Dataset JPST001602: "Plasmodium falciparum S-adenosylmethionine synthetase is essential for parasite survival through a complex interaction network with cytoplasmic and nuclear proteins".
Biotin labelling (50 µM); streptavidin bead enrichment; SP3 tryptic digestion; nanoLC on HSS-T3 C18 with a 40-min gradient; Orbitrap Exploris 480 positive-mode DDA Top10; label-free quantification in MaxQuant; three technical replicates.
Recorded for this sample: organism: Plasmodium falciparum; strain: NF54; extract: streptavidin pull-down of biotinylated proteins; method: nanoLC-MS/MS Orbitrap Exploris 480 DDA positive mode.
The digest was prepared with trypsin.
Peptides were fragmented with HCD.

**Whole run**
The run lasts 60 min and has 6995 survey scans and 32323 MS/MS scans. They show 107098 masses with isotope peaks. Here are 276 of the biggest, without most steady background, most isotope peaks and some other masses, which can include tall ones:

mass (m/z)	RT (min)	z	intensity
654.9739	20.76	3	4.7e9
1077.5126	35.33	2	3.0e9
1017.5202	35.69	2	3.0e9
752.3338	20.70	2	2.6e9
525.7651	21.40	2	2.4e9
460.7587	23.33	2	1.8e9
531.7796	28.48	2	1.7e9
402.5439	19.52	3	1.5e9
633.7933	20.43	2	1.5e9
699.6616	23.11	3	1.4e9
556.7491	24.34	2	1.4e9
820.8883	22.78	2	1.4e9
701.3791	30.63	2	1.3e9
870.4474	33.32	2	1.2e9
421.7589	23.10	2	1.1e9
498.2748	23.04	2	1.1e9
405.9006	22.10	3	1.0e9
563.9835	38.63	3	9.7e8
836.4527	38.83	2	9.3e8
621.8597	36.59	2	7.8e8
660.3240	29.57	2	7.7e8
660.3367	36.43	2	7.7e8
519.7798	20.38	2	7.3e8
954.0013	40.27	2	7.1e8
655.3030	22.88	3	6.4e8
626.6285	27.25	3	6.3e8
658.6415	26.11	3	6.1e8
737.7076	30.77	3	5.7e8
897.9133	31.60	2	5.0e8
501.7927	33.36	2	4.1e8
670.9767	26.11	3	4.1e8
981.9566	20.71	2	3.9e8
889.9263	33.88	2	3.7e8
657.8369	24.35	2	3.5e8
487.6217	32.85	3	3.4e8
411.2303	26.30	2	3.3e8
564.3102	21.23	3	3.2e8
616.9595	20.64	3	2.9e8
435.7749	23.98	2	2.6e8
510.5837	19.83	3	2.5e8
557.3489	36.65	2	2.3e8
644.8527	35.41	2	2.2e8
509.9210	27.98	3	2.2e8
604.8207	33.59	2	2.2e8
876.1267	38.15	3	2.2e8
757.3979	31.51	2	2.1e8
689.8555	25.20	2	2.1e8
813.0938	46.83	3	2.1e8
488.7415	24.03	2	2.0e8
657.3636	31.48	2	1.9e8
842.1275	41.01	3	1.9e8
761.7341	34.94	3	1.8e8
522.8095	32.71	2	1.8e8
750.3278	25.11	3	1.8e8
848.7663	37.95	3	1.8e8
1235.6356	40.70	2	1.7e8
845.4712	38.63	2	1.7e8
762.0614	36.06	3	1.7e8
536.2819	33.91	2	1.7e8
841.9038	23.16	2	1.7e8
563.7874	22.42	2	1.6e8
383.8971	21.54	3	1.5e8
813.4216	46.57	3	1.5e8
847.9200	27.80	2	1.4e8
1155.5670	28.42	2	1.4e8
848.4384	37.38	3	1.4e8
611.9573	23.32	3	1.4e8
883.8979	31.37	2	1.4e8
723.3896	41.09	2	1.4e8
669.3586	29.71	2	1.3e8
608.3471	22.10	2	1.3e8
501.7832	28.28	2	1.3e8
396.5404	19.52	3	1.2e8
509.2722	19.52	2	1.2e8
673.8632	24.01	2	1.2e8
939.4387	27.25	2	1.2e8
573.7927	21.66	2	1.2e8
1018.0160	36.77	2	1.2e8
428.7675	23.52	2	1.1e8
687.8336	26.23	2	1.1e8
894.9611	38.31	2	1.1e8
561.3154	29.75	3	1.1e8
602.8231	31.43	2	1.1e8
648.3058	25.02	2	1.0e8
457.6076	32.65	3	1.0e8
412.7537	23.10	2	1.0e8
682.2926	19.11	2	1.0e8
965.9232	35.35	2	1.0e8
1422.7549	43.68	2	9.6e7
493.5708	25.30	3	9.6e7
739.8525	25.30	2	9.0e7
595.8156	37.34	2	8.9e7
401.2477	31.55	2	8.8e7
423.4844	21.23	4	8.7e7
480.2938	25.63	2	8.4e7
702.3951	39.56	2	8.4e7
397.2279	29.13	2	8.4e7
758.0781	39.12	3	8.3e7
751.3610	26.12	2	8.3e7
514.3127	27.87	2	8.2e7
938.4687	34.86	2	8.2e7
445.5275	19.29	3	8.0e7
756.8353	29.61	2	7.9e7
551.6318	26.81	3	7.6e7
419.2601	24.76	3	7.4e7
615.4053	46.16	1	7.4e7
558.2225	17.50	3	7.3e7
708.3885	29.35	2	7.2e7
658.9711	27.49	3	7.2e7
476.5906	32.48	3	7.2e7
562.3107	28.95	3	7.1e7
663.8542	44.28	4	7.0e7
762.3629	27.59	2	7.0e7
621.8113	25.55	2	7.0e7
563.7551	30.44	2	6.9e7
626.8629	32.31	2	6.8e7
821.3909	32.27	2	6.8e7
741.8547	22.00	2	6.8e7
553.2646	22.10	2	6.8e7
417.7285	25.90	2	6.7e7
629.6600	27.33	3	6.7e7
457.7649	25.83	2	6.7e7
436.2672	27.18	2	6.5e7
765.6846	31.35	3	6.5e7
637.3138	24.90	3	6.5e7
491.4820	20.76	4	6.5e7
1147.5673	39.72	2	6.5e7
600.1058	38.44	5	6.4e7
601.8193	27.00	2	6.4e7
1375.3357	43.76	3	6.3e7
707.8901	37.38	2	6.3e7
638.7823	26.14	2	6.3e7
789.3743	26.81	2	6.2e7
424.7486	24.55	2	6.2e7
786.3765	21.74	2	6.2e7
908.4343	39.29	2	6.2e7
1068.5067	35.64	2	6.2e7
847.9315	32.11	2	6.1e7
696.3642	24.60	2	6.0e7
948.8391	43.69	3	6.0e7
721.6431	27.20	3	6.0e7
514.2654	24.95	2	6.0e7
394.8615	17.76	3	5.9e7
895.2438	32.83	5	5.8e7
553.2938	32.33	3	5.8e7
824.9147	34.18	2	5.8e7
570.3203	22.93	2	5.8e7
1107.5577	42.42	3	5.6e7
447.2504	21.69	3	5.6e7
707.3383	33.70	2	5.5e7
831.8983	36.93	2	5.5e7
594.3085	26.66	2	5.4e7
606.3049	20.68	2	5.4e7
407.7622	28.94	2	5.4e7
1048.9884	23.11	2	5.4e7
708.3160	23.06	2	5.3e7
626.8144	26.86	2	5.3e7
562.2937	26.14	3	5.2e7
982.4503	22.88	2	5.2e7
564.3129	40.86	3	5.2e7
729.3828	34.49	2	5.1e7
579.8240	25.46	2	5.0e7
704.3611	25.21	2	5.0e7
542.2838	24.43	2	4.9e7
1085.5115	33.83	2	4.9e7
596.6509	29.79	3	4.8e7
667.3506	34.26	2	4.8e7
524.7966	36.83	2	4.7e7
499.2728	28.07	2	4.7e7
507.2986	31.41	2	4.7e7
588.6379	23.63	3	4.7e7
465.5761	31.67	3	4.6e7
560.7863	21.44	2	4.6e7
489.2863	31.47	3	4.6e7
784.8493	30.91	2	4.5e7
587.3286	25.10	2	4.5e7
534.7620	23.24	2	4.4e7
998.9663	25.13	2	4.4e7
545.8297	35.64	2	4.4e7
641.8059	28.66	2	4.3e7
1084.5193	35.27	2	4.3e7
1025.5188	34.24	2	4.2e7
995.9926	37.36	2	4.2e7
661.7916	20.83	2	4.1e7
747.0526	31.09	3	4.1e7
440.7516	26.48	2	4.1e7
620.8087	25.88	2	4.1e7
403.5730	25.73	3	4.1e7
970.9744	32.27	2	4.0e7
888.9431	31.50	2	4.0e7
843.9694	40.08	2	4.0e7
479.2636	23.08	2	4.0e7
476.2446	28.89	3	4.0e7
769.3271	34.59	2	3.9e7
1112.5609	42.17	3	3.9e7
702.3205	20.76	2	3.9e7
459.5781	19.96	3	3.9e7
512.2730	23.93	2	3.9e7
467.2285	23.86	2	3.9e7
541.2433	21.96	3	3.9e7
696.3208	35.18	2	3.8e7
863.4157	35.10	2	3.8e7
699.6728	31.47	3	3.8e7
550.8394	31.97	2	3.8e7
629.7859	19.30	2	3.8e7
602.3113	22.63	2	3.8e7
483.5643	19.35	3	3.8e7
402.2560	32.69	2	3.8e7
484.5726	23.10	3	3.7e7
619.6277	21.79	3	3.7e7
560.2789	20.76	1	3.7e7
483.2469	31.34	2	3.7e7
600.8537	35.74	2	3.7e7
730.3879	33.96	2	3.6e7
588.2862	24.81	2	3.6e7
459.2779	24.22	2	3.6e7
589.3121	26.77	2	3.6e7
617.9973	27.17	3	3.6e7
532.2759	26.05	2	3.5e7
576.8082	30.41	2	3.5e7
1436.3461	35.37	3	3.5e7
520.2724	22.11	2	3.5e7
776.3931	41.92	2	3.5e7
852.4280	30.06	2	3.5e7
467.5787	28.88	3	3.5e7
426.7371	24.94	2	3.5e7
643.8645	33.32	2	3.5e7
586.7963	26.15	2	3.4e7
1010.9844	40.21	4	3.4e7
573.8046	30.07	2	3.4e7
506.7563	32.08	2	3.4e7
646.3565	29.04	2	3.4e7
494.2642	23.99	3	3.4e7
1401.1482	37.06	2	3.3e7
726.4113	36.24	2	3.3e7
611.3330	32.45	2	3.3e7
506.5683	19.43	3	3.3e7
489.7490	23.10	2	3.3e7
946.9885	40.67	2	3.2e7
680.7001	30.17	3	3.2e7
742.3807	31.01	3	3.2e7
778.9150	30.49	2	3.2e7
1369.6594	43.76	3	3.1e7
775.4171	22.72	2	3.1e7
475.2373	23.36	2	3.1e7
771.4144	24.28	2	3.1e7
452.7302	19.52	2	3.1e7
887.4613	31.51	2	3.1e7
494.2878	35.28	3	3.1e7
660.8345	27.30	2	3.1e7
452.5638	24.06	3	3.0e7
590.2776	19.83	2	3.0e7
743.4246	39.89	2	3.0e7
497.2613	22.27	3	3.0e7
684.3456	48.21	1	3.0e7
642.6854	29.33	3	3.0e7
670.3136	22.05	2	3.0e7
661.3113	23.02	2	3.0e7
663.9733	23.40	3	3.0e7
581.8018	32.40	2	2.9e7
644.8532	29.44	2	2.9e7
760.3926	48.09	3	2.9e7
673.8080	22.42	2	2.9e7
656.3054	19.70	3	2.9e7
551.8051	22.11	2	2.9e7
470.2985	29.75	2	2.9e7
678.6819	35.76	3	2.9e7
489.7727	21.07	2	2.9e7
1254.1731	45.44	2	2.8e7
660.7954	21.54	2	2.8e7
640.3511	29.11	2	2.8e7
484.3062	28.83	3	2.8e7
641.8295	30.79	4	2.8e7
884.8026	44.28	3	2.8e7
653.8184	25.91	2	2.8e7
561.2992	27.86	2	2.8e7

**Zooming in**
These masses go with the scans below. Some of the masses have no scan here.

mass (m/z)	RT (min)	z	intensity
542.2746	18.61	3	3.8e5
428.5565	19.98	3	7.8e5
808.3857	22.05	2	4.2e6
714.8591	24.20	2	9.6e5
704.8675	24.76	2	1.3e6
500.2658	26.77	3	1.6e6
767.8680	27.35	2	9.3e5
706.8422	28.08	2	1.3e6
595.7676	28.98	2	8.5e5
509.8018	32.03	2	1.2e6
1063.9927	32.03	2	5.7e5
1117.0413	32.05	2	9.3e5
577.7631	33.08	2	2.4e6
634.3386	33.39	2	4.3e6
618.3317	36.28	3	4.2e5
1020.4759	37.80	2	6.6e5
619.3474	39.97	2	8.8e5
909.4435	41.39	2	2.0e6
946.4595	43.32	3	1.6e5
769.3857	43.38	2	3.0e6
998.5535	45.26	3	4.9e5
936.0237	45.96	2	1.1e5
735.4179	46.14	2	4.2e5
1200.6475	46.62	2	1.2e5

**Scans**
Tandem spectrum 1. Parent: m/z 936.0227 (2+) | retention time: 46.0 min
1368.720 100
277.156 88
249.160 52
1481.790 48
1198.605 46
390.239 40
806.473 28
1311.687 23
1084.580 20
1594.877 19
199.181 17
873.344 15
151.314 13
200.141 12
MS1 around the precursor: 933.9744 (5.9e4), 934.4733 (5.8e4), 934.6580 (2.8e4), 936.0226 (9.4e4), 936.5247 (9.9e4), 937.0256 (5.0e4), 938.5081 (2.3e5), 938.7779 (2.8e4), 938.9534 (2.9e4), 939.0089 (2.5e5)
Peaks accounted for:
806.473 → y6
1084.580 → y8 +YD
1198.605 → y9 +N
1311.687 → y10 +L
1368.720 → y11 +G
1481.790 → y12 +L
1594.877 → y13 +L
277.156 → b2 +IY
390.239 → b3 +L
249.160 → a2
Best match: IYLLGLNYDEYILLR
Reliability: 99%

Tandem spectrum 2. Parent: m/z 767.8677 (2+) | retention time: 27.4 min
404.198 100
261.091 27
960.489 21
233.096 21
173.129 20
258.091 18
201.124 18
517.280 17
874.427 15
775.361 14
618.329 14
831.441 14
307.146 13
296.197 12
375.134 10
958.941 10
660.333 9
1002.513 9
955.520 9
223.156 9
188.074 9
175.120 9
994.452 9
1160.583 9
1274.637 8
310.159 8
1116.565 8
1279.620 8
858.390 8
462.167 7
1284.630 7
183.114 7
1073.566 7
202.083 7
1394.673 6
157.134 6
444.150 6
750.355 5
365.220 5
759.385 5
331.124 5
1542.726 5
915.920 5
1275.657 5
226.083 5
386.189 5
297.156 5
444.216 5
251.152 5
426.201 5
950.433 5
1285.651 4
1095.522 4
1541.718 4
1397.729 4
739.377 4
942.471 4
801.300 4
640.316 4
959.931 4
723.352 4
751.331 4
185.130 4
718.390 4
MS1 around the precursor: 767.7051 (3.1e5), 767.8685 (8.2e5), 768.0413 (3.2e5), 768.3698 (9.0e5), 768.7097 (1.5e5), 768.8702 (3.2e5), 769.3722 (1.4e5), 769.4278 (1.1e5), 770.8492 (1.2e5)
Peaks accounted for:
307.146 → y2 +C[Carbamidomethyl]K
404.198 → y3 +P
517.280 → y4 +L
618.329 → y5 +T
831.441 → y7 +NV
960.489 → y8 +E
1073.566 → y9 +L
1160.583 → y10 +S
1274.637 → y11 +N
261.091 → b2 +ME
375.134 → b3 +N
462.167 → b4 +S
386.189 → y3-H2O
942.471 → y8-H2O
444.150 → b4-H2O
801.300 → b7-NH3
233.096 → a2
173.129 → SL-CO internal
183.114 → SL-H2O internal
201.124 → SL internal
202.083 → NS internal
258.091 → PC[Carbamidomethyl] internal
331.124 → ENS internal
Best match: MENSLENVTLPC[Carbamidomethyl]K
Reliability: 99%

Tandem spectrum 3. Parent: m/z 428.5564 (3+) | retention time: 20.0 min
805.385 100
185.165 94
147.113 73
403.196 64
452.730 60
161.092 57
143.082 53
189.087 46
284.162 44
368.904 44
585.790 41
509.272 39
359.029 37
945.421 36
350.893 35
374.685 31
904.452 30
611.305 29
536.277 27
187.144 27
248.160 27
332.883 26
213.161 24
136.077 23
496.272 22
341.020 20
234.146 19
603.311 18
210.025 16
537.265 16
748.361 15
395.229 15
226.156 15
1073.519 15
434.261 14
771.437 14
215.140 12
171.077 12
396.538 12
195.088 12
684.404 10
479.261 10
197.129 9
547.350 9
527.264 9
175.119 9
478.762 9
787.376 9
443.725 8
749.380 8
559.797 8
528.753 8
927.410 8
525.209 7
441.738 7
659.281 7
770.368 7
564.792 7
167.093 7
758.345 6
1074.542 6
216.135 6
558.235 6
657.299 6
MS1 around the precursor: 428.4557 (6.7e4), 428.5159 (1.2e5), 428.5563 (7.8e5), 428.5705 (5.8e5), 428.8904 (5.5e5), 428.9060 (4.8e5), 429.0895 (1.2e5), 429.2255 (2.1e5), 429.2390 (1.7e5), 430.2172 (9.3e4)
Peaks accounted for:
147.113 → y1 +K
395.229 → y3 +TF
945.421 → y7
1073.519 → y8 +K
537.265 → y8++
585.790 → y9++ +P
927.410 → y7-H2O
528.753 → y8-NH3++
136.077 → imm. Y
Best match: IPKEEYETFK
Reliability: 99%

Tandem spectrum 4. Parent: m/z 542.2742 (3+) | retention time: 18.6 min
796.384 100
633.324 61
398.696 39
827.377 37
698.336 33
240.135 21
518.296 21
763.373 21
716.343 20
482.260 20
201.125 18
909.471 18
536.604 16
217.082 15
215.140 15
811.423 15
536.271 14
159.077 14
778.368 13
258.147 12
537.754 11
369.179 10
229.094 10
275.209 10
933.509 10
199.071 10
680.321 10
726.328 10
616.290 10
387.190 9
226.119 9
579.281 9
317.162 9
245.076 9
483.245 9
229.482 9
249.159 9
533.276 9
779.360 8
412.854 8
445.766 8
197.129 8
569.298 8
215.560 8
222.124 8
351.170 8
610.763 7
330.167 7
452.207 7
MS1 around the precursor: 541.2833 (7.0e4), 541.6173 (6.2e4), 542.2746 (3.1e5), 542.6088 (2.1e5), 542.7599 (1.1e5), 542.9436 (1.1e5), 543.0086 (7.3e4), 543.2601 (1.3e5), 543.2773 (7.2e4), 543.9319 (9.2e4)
Peaks accounted for:
275.209 → y2 +KK
518.296 → y4 +EN
633.324 → y5 +D
317.162 → y5++
796.384 → y6 +Y
398.696 → y6++
909.471 → y7 +I
258.147 → b2 +EK
387.190 → b3 +E
716.343 → b6 +LSE
616.290 → y5-NH3
778.368 → y6-H2O
779.360 → y6-NH3
240.135 → b2-H2O
369.179 → b3-H2O
482.260 → b4-H2O
483.245 → b4-NH3
569.298 → b5-H2O
698.336 → b6-H2O
811.423 → b7-H2O
536.271 → parent-H2O+++
536.604 → parent-NH3+++
199.071 → SE-H2O internal
201.125 → LS internal
217.082 → SE internal
245.076 → DE internal
330.167 → ELS internal
Best match: EKELSEIYDENKK
Reliability: 99%

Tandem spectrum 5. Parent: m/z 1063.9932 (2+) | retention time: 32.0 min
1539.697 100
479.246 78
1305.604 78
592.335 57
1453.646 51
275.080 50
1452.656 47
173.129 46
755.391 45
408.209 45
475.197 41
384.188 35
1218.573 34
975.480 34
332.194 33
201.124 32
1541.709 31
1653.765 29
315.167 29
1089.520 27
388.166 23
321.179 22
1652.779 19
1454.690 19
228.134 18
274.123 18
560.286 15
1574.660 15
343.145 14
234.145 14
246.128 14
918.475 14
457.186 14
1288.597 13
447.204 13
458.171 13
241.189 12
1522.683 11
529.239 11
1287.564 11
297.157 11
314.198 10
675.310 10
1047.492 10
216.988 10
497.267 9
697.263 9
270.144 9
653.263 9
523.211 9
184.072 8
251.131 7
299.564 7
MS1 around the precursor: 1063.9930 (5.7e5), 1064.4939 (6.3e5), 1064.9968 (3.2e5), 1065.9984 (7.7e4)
Peaks accounted for:
234.145 → y2 +SK
321.179 → y3 +S
408.209 → y4 +S
479.246 → y5 +A
592.335 → y6 +L
755.391 → y7 +Y
975.480 → y9 +GY
1089.520 → y10 +N
1218.573 → y11 +E
1305.604 → y12 +S
1452.656 → y13 +F
1539.697 → y14 +S
1652.779 → y15 +L
201.124 → b2 +SL
315.167 → b3 +N
475.197 → b4 +C[Carbamidomethyl]
675.310 → b6 +LS
1522.683 → y14-NH3
297.157 → b3-H2O
457.186 → b4-H2O
458.171 → b4-NH3
173.129 → a2
447.204 → a4
228.134 → LN internal
246.128 → C[Carbamidomethyl]L-CO internal
274.123 → C[Carbamidomethyl]L internal
275.080 → NC[Carbamidomethyl] internal
388.166 → LNC[Carbamidomethyl] internal
Best match: SLNC[Carbamidomethyl]LSFSENGYYLASSSK
Reliability: 99%

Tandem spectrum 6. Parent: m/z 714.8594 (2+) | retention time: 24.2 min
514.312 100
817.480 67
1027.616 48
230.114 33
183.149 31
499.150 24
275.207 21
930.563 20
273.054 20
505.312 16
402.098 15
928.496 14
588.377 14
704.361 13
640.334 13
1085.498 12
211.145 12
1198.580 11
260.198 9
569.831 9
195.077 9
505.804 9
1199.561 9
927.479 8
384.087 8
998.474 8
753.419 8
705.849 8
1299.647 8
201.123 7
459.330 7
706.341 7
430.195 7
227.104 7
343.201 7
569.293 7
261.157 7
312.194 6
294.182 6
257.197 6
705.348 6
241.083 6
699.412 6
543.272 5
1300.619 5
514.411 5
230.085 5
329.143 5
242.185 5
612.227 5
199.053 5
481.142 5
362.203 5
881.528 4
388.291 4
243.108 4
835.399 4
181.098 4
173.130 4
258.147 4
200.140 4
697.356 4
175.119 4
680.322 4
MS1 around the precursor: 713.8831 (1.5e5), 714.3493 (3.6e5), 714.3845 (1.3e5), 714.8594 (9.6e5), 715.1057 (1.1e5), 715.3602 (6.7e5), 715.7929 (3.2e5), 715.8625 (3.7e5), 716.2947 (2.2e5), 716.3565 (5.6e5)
Peaks accounted for:
275.207 → y2 +KK
388.291 → y3 +I
459.330 → y4 +A
588.377 → y5 +E
817.480 → y7 +TQ
930.563 → y8 +L
1027.616 → y9 +P
514.312 → y9++
273.054 → b2 +C[Pyro-carbamidomethyl]E
402.098 → b3 +E
499.150 → b4 +P
257.197 → y2-H2O
505.312 → y9-H2O++
569.831 → y10-H2O++
384.087 → b3-H2O
481.142 → b4-H2O
705.849 → parent-H2O++
706.341 → parent-NH3++
183.149 → PL-CO internal
211.145 → PL internal
227.104 → EP internal
230.114 → TQ internal
242.185 → IK internal
294.182 → PLT-H2O internal
312.194 → PLT internal
343.201 → LTQ internal
430.195 → TQEA internal
569.293 → PLTQE internal
640.334 → PLTQEA internal
Best match: C[Pyro-carbamidomethyl]EEPLTQEAIKK
Reliability: 75%
Next best: anything else (25%)

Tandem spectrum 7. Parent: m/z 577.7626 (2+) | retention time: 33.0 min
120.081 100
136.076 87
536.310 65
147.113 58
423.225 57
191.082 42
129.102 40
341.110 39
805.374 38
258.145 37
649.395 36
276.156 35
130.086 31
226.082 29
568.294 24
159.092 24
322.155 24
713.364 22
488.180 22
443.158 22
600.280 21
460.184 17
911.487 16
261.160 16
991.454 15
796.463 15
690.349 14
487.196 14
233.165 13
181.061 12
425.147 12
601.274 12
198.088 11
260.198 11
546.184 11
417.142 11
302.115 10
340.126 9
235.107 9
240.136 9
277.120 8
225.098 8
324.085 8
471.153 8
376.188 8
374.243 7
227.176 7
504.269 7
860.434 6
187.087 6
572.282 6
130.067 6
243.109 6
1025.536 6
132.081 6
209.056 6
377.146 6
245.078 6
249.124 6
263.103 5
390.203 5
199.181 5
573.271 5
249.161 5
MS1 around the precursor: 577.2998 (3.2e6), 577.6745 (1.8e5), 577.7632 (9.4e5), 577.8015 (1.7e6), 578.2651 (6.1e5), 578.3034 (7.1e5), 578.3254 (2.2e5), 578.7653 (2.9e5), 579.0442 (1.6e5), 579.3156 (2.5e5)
Peaks accounted for:
147.113 → y1 +K
260.198 → y2 +L
504.269 → y4 +DE
690.349 → y5 +W
805.374 → y6 +D
991.454 → y7 +W
129.102 → y1-H2O
130.086 → y1-NH3
322.155 → a2
417.142 → DWD internal
546.184 → DWDE internal
136.076 → imm. Y
159.092 → imm. W
Best match: YWDWDELK
Reliability: 99%

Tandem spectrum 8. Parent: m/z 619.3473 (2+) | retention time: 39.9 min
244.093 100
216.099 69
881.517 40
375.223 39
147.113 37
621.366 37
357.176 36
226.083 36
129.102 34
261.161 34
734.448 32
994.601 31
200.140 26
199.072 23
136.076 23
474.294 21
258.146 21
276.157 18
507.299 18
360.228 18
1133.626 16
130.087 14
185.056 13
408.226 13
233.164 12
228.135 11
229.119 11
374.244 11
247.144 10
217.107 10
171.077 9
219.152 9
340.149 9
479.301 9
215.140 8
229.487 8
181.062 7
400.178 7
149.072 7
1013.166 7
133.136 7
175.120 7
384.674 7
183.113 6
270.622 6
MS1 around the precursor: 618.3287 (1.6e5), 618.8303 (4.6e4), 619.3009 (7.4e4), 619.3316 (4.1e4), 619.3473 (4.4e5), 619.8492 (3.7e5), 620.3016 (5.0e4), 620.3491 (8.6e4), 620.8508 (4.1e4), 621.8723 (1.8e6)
Peaks accounted for:
147.113 → y1 +K
276.157 → y2 +E
375.223 → y3 +V
474.294 → y4 +V
621.366 → y5 +F
734.448 → y6 +L
881.517 → y7 +F
994.601 → y8 +L
244.093 → b2 +NE
357.176 → b3 +L
129.102 → y1-H2O
130.087 → y1-NH3
258.146 → y2-H2O
226.083 → b2-H2O
340.149 → b3-NH3
216.099 → a2
219.152 → FV-CO internal
229.119 → VE internal
233.164 → LF-CO internal
247.144 → FV internal
261.161 → LF internal
360.228 → LFV internal
374.244 → LFL internal
507.299 → FLFV internal
Best match: NELFLFVVEK
Reliability: 99%

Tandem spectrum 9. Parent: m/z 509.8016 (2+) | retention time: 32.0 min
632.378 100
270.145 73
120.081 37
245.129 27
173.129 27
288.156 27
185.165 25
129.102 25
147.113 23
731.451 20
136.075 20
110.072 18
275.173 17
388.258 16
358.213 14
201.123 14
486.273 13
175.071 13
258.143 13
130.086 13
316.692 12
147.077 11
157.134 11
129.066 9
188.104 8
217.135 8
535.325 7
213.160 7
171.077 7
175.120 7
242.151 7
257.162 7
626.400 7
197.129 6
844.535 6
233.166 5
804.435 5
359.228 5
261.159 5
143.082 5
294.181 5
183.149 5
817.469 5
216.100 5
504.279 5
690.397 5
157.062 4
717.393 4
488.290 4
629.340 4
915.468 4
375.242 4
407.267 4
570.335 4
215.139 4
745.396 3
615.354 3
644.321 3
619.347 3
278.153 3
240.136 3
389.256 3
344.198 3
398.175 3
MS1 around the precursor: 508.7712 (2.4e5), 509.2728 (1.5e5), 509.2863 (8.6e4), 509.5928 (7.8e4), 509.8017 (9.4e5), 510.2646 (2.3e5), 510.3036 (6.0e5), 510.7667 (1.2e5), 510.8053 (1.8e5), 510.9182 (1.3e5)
Peaks accounted for:
147.113 → y1 +K
275.173 → y2 +Q
388.258 → y3 +I
535.325 → y4 +F
632.378 → y5 +P
316.692 → y5++
731.451 → y6 +V
844.535 → y7 +L
175.071 → b2 +SS
288.156 → b3 +L
129.102 → y1-H2O
130.086 → y1-NH3
257.162 → y2-H2O
258.143 → y2-NH3
615.354 → y5-NH3
157.062 → b2-H2O
270.145 → b3-H2O
147.077 → a2
173.129 → SL-CO internal
185.165 → LV-CO internal
197.129 → VP internal
201.123 → SL internal
213.160 → LV internal
217.135 → PF-CO internal
233.166 → FI-CO internal
242.151 → IQ internal
245.129 → PF internal
261.159 → FI internal
344.198 → VPF internal
358.213 → PFI internal
486.273 → PFIQ internal
120.081 → imm. F
Best match: SSLVPFIQK
Reliability: 99%

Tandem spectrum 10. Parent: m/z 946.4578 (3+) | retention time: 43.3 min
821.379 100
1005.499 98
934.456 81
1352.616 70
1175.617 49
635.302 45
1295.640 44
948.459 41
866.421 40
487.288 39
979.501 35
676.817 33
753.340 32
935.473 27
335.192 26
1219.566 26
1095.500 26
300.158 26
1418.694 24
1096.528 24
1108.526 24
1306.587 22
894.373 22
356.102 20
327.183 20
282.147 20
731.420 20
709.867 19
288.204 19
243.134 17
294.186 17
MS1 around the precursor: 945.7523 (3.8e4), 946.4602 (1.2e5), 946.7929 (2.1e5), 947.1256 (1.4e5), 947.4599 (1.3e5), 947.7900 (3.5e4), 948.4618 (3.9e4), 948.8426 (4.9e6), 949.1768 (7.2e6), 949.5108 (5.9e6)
Peaks accounted for:
335.192 → y3 +TSK
635.302 → y6 +DNA
821.379 → y7 +W
934.456 → y8 +I
1005.499 → y9 +A
1175.617 → y11 +GL
753.340 → b6
866.421 → b7 +L
979.501 → b8 +L
1108.526 → b9 +E
1352.616 → b11 +ED
676.817 → b11++
1219.566 → b10-H2O
243.134 → LE internal
Best match: VC[Carbamidomethyl]EHLNLLEEDYFGLAIWDNATSK
Reliability: 90%

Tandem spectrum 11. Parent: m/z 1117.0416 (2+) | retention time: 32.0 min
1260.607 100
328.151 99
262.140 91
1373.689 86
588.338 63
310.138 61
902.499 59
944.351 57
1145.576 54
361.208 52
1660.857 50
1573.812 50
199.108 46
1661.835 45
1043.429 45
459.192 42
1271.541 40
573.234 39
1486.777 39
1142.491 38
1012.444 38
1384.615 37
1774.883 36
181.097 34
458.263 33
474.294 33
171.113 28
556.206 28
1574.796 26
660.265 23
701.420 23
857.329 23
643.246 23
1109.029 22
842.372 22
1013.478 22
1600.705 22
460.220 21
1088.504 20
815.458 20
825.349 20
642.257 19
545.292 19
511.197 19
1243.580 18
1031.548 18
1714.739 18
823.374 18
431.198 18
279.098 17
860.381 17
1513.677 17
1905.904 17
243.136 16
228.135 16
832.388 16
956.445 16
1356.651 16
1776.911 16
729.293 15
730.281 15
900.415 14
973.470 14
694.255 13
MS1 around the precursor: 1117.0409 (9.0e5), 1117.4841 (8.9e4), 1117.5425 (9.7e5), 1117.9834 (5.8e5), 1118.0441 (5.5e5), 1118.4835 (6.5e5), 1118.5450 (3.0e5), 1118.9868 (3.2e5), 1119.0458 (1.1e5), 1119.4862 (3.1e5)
Peaks accounted for:
262.140 → y2 +DK
361.208 → y3 +V
474.294 → y4 +L
588.338 → y5 +N
701.420 → y6 +L
815.458 → y7 +N
902.499 → y8 +S
1031.548 → y9 +E
1145.576 → y10 +N
1260.607 → y11 +D
1373.689 → y12 +L
1486.777 → y13 +L
1573.812 → y14 +S
1660.857 → y15 +S
1774.883 → y16 +N
1905.904 → y17 +M
199.108 → b2 +PT
328.151 → b3 +E
459.192 → b4 +M
573.234 → b5 +N
660.265 → b6 +S
860.381 → b8 +SL
973.470 → b9 +L
1088.504 → b10 +D
1243.580 → y11-NH3
1356.651 → y12-NH3
181.097 → b2-H2O
310.138 → b3-H2O
556.206 → b5-NH3
642.257 → b6-H2O
643.246 → b6-NH3
729.293 → b7-H2O
730.281 → b7-NH3
842.372 → b8-H2O
956.445 → b9-NH3
171.113 → a2
431.198 → a4
832.388 → a8
228.135 → NL internal
Best match: PTEMNSSLLDNESNLNLVDK
Reliability: 99%

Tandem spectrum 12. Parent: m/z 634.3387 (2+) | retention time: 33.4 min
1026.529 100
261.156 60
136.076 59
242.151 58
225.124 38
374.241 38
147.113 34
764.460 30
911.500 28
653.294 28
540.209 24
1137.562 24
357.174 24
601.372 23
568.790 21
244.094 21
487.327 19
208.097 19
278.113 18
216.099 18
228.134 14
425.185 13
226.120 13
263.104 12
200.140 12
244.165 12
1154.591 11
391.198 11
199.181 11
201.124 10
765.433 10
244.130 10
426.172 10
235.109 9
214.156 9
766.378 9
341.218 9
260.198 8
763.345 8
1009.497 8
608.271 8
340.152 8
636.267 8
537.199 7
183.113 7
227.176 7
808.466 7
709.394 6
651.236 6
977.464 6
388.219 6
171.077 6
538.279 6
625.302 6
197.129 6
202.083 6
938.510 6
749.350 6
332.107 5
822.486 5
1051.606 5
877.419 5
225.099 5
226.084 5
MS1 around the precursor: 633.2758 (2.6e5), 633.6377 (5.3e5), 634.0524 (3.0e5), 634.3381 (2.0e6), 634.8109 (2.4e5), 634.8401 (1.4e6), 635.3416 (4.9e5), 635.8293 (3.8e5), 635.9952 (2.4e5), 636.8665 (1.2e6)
Peaks accounted for:
147.113 → y1 +K
261.156 → y2 +N
374.241 → y3 +L
487.327 → y4 +L
601.372 → y5 +N
911.500 → y7 +FY
1026.529 → y8 +D
1154.591 → y9 +Q
242.151 → b2 +LQ
357.174 → b3 +D
244.130 → y2-NH3
1009.497 → y8-NH3
1137.562 → y9-NH3
568.790 → y9-H2O++
225.124 → b2-NH3
340.152 → b3-NH3
763.345 → b6-H2O
877.419 → b7-NH3
214.156 → a2
199.181 → LL-CO internal
200.140 → NL-CO internal
216.099 → QD-CO internal
227.176 → LL internal
228.134 → NL internal
235.109 → DF-CO internal
244.094 → QD internal
263.104 → DF internal
278.113 → YN internal
341.218 → NLL internal
391.198 → YNL internal
425.185 → FYN internal
540.209 → DFYN internal
136.076 → imm. Y
Best match: LQDFYNLLNK
Reliability: 99%

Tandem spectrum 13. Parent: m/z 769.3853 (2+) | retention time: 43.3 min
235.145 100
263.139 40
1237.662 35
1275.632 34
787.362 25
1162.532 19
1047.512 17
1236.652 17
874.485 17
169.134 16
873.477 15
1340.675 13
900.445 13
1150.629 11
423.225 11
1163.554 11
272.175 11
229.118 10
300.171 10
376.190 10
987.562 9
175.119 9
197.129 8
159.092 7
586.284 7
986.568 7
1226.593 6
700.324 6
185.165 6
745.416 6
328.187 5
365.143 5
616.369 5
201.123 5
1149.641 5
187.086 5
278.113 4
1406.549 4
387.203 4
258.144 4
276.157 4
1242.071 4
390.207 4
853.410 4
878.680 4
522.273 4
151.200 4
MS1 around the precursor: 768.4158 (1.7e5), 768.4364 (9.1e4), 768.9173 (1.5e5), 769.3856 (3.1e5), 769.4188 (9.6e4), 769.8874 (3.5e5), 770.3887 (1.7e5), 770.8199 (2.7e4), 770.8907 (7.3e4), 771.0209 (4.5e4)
Peaks accounted for:
276.157 → y2 +EK
423.225 → y3 +F
586.284 → y4 +Y
700.324 → y5 +N
787.362 → y6 +S
900.445 → y7 +L
1047.512 → y8 +F
1162.532 → y9 +D
1275.632 → y10 +L
263.139 → b2 +YV
258.144 → y2-H2O
235.145 → a2
201.123 → LS internal
229.118 → LD internal
278.113 → NY internal
328.187 → VLD internal
365.143 → SNY internal
Best match: YVLDFLSNYFEK
Reliability: 99%
Looks chimeric with: LWSYLQELLQSR [z=2] - y1 175.119, b2 300.171, b3 387.203, y3 390.207, y6 745.416, y7 873.477, y8 986.568, y10 1236.652

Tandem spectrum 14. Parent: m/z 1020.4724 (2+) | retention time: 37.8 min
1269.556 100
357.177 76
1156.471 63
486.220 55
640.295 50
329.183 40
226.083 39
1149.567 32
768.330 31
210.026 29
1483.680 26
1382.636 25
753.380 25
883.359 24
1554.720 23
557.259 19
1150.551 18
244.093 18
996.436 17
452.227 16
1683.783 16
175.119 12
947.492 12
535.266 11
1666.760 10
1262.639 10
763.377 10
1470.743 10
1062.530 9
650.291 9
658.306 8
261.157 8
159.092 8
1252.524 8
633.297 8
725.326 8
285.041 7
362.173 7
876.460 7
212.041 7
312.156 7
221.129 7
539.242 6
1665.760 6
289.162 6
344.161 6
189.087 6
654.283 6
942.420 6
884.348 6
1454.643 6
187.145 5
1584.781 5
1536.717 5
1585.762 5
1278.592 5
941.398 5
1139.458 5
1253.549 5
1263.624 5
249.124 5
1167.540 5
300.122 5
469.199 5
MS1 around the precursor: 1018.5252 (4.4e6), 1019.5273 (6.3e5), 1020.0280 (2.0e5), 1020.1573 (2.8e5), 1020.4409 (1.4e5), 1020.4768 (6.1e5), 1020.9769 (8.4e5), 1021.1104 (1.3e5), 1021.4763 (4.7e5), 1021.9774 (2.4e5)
Peaks accounted for:
175.119 → y1 +R
289.162 → y2 +N
452.227 → y3 +Y
654.283 → y5 +SD
768.330 → y6 +N
883.359 → y7 +D
996.436 → y8 +I
1156.471 → y9 +C[Carbamidomethyl]
1269.556 → y10 +I
1382.636 → y11 +I
1483.680 → y12 +T
1554.720 → y13 +A
1683.783 → y14 +E
244.093 → b2 +[Acetyl]-SN
357.177 → b3 +I
486.220 → b4 +E
557.259 → b5 +A
658.306 → b6 +T
1252.524 → y10-NH3
1536.717 → y13-H2O
1665.760 → y14-H2O
226.083 → b2-H2O
469.199 → b4-NH3
539.242 → b5-H2O
640.295 → b6-H2O
753.380 → b7-H2O
329.183 → a3
1666.760 → y14-H2O iso1
Best match: [Acetyl]-SNIEATIIC[Carbamidomethyl]IDNSDYNR
Reliability: 99%

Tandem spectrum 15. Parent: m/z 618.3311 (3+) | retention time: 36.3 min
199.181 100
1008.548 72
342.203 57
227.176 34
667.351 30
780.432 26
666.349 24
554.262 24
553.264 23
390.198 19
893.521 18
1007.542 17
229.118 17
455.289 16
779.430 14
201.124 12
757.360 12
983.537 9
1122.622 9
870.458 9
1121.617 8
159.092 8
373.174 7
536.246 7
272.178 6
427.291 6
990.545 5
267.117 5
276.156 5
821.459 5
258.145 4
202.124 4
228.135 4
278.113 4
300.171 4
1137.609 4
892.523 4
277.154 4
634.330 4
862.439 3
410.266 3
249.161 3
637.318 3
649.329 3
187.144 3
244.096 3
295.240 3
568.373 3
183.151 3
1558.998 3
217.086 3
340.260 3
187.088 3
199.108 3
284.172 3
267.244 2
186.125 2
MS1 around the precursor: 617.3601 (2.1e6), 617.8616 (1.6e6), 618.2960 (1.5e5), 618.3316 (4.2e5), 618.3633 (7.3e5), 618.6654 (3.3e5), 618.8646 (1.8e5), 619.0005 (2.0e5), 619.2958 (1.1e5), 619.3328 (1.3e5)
Peaks accounted for:
284.172 → y2 +HK
300.171 → b2 +IW
757.360 → b7
870.458 → b8 +I
983.537 → b9 +L
272.178 → a2
159.092 → imm. W
Best match: IWSAQGNILLNEVMHK
Reliability: 90%

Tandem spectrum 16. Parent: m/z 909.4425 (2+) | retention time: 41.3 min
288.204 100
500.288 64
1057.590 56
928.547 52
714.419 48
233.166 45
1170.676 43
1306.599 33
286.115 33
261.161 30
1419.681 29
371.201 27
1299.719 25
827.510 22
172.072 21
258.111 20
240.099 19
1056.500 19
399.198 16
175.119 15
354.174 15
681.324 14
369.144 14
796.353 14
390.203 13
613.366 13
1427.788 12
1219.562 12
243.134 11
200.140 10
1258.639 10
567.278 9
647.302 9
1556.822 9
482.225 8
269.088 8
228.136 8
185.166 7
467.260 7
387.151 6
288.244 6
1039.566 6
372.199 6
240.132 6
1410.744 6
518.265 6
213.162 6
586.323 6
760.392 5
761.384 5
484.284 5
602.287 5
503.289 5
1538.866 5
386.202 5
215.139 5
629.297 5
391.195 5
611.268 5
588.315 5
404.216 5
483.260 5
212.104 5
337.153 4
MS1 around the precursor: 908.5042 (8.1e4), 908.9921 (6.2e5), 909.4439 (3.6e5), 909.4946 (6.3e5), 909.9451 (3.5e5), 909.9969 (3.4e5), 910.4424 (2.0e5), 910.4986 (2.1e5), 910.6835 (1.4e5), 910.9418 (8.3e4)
Peaks accounted for:
404.216 → y3 +QEK
567.278 → y4 +Y
681.324 → y5 +N
796.353 → y6 +D
1056.500 → y8 +FL
1219.562 → y9 +Y
1306.599 → y10 +S
1419.681 → y11 +I
172.072 → b2 +GN
286.115 → b3 +N
399.198 → b4 +I
386.202 → y3-H2O
269.088 → b3-NH3
Best match: GNNIISYFLDNYQEK
Reliability: 99%
Looks chimeric with: FLEQELETITIPDLR [z=2] - y1 175.119, b2 261.161, y2 288.204, b3 390.203, b4 518.265, y5 613.366, b5 647.302, y6 714.419, b6 760.392, y8 928.547, y9 1057.590, y10 1170.676, y11 1299.719, y13 1556.822

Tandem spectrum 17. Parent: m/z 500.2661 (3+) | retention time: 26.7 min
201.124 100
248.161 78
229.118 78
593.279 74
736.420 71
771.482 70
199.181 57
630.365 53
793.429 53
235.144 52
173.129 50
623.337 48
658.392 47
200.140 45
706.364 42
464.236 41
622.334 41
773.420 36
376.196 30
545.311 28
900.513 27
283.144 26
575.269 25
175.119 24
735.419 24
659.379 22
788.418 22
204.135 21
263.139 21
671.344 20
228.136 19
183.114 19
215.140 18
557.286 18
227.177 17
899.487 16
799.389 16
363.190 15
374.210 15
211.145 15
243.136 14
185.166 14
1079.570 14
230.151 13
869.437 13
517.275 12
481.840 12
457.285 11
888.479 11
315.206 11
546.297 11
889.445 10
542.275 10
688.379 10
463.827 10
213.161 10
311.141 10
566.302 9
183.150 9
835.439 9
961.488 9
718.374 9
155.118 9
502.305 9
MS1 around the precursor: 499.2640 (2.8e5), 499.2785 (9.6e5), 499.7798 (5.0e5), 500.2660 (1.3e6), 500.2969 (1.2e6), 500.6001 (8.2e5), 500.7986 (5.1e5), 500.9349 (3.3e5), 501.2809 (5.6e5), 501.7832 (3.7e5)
Peaks accounted for:
248.161 → y2 +TK
363.190 → y3 +D
464.236 → y4 +T
593.279 → y5 +E
706.364 → y6 +I
869.437 → y7 +Y
1079.570 → y9 +PL
517.275 → b5
630.365 → b6 +L
793.429 → b7 +Y
230.151 → y2-H2O
575.269 → y5-H2O
374.210 → PLY internal
502.305 → KPLY internal
Best match: SGFKPLYIETDTK
Reliability: 99%

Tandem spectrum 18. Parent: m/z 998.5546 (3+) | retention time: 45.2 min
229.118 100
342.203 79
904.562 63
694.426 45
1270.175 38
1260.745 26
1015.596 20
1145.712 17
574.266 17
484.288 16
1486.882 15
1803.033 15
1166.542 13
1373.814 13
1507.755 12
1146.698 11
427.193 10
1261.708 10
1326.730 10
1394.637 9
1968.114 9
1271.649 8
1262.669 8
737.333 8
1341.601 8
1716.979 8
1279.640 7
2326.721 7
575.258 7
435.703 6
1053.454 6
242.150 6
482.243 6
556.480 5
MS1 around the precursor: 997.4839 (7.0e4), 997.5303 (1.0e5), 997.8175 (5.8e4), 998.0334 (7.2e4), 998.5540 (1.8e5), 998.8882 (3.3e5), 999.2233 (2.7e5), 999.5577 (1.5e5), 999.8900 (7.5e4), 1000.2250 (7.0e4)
Peaks accounted for:
484.288 → y4
694.426 → y6 +PI
904.562 → y8 +PL
1145.712 → y10 +LQ
1260.745 → y11 +D
1373.814 → y12 +L
1486.882 → y13 +L
1803.033 → y16 +STQ
1270.175 → y22++
1326.730 → y23++ +L
229.118 → b2 +DL
342.203 → b3 +I
1507.755 → b13
1015.596 → y9-NH3
242.150 → QL internal
427.193 → PSQN internal
574.266 → PSQNF internal
Best match: DLILPSQNFYSTQLLDLQPLPIHSIK
Reliability: 90%

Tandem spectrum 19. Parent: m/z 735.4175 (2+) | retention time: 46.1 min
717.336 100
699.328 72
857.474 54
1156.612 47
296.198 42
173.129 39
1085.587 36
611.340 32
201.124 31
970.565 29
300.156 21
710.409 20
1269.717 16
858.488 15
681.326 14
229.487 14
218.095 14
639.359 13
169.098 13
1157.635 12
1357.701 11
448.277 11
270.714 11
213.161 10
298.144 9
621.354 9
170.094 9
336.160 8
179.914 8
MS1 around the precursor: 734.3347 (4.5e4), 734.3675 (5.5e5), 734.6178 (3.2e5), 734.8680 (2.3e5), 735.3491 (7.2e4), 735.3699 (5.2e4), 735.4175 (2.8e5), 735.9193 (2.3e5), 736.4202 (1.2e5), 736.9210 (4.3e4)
Peaks accounted for:
448.277 → y4
611.340 → y5 +Y
710.409 → y6 +V
857.474 → y7 +F
970.565 → y8 +I
1085.587 → y9 +D
1156.612 → y10 +A
1269.717 → y11 +L
201.124 → b2 +LS
296.198 → b3-H2O
173.129 → a2
300.156 → LAD internal
Best match: LSLADIFVYTSLK
Reliability: 99%

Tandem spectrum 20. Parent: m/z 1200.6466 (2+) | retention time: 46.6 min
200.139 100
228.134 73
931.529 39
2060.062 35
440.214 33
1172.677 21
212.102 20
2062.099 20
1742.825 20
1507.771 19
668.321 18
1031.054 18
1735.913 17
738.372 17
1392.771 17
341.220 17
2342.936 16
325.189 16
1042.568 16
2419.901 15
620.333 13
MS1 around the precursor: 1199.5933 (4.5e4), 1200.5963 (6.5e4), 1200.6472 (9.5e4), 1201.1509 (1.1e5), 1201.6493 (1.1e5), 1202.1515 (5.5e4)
Peaks accounted for:
620.333 → y5
931.529 → y8 +PIT
1172.677 → y10 +IQ
1392.771 → y12 +GY
1507.771 → y13 +D
1735.913 → y15 +DI
2060.062 → y18 +PNL
228.134 → b2 +NI
341.220 → b3 +I
1042.568 → y9-NH3
200.139 → a2
212.102 → PN internal
325.189 → IPN internal
440.214 → PNLD internal
668.321 → PNLDID internal
Best match: NIIPNLDIDGYIQPITQTIMK
Reliability: 90%

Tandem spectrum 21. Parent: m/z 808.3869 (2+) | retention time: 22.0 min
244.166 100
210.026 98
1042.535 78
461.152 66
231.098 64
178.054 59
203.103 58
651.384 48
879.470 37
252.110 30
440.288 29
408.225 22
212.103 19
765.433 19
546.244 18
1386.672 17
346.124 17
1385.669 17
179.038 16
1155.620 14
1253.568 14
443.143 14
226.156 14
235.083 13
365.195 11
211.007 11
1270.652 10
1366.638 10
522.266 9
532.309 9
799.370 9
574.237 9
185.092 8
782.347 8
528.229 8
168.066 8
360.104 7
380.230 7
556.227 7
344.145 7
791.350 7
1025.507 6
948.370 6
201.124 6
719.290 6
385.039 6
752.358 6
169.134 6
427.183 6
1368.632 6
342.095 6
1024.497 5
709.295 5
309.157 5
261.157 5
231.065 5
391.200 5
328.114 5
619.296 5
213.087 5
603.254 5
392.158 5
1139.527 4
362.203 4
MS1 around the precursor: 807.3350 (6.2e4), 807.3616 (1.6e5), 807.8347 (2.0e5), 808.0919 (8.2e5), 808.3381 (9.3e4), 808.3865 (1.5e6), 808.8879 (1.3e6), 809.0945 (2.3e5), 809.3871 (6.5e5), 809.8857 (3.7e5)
Peaks accounted for:
244.166 → y2 +PK
440.288 → y4 +PV
651.384 → y6 +PN
765.433 → y7 +N
879.470 → y8 +N
1042.535 → y9 +Y
1155.620 → y10 +I
1270.652 → y11 +D
1385.669 → y12 +D
231.098 → b2 +TE
346.124 → b3 +D
461.152 → b4 +D
574.237 → b5 +I
226.156 → y2-H2O
1025.507 → y9-NH3
213.087 → b2-H2O
328.114 → b3-H2O
443.143 → b4-H2O
556.227 → b5-H2O
719.290 → b6-H2O
203.103 → a2
546.244 → a5
212.103 → NP internal
309.157 → PNP internal
342.095 → EDD-H2O internal
344.145 → DDI internal
360.104 → EDD internal
391.200 → IYN internal
392.158 → YNN internal
408.225 → PNPV internal
1386.672 → y12 iso1
Best match: TEDDIYNNPNPVPK
Reliability: 99%

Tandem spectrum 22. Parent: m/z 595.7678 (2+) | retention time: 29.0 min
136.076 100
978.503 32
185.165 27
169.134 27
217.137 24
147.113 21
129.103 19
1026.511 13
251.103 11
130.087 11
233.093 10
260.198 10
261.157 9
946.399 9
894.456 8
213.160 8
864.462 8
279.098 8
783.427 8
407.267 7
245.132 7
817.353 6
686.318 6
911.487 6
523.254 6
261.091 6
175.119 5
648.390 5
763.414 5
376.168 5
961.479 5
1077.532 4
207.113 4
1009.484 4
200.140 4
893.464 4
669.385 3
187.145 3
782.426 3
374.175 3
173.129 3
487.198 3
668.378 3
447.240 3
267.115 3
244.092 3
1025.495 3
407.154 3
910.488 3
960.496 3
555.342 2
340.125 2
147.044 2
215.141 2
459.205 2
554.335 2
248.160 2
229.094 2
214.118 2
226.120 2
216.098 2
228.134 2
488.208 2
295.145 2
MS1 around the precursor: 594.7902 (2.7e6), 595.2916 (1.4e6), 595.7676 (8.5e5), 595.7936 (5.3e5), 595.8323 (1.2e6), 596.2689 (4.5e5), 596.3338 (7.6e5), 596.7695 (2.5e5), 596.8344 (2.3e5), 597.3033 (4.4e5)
Peaks accounted for:
147.113 → y1 +K
261.157 → y2 +N
523.254 → y4 +FD
686.318 → y5 +Y
817.353 → y6 +M
946.399 → y7 +E
245.132 → b2 +LM
374.175 → b3 +E
129.103 → y1-H2O
130.087 → y1-NH3
487.198 → b4-H2O
217.137 → a2
136.076 → imm. Y
Best match: LMEMYFDNK
Reliability: 99%
Looks chimeric with: YDQNNFFLK [z=2] - y2 260.198, b2 279.098, b3 407.154, y3 407.267, y4 554.335, y5 668.378, y6 782.426

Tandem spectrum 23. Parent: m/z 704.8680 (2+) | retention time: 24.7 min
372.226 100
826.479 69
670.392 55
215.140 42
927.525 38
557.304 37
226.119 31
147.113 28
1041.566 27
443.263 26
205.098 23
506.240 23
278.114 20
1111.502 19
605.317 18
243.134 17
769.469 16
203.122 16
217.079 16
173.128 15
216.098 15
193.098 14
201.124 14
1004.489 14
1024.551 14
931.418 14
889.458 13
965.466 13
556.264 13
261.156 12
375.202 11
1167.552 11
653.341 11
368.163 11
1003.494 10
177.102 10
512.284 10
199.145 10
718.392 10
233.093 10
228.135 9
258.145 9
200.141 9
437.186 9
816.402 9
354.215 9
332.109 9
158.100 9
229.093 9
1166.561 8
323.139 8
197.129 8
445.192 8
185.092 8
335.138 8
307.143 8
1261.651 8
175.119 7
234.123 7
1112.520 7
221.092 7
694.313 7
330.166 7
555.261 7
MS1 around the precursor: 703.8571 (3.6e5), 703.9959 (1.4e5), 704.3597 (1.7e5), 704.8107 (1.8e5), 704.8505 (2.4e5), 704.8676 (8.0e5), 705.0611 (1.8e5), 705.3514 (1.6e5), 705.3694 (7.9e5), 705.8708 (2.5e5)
Peaks accounted for:
147.113 → y1 +K
372.226 → y3 +PQ
443.263 → y4 +A
557.304 → y5 +N
670.392 → y6 +I
769.469 → y7 +V
826.479 → y8 +G
927.525 → y9 +T
1041.566 → y10 +N
1261.651 → y12 +GY
205.098 → b2 +FG
368.163 → b3 +Y
258.145 → y2-NH3
354.215 → y3-H2O
1024.551 → y10-NH3
512.284 → y10-H2O++
177.102 → a2
193.098 → GY-CO internal
200.141 → IN-CO internal
216.098 → NT internal
221.092 → GY internal
226.119 → PQ internal
228.135 → IN internal
278.114 → YN internal
335.138 → GYN internal
Best match: FGYNTGVINAPQK
Reliability: 99%

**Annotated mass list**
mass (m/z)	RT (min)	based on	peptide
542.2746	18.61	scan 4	EKELSEIYDENKK
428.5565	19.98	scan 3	IPKEEYETFK
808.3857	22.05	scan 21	TEDDIYNNPNPVPK
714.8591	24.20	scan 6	C[Pyro-carbamidomethyl]EEPLTQEAIKK (uncertain)
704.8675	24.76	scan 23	FGYNTGVINAPQK
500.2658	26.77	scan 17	SGFKPLYIETDTK
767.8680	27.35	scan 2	MENSLENVTLPC[Carbamidomethyl]K
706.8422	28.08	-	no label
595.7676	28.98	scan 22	LMEMYFDNK
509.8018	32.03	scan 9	SSLVPFIQK
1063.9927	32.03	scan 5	SLNC[Carbamidomethyl]LSFSENGYYLASSSK
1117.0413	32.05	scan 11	PTEMNSSLLDNESNLNLVDK
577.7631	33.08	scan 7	YWDWDELK
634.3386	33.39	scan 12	LQDFYNLLNK
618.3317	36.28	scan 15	IWSAQGNILLNEVMHK
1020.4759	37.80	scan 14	[Acetyl]-SNIEATIIC[Carbamidomethyl]IDNSDYNR
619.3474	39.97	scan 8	NELFLFVVEK
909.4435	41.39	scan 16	GNNIISYFLDNYQEK
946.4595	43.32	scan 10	VC[Carbamidomethyl]EHLNLLEEDYFGLAIWDNATSK
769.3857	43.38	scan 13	YVLDFLSNYFEK
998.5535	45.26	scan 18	DLILPSQNFYSTQLLDLQPLPIHSIK
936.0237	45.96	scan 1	IYLLGLNYDEYILLR
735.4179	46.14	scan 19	LSLADIFVYTSLK
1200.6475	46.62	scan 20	NIIPNLDIDGYIQPITQTIMK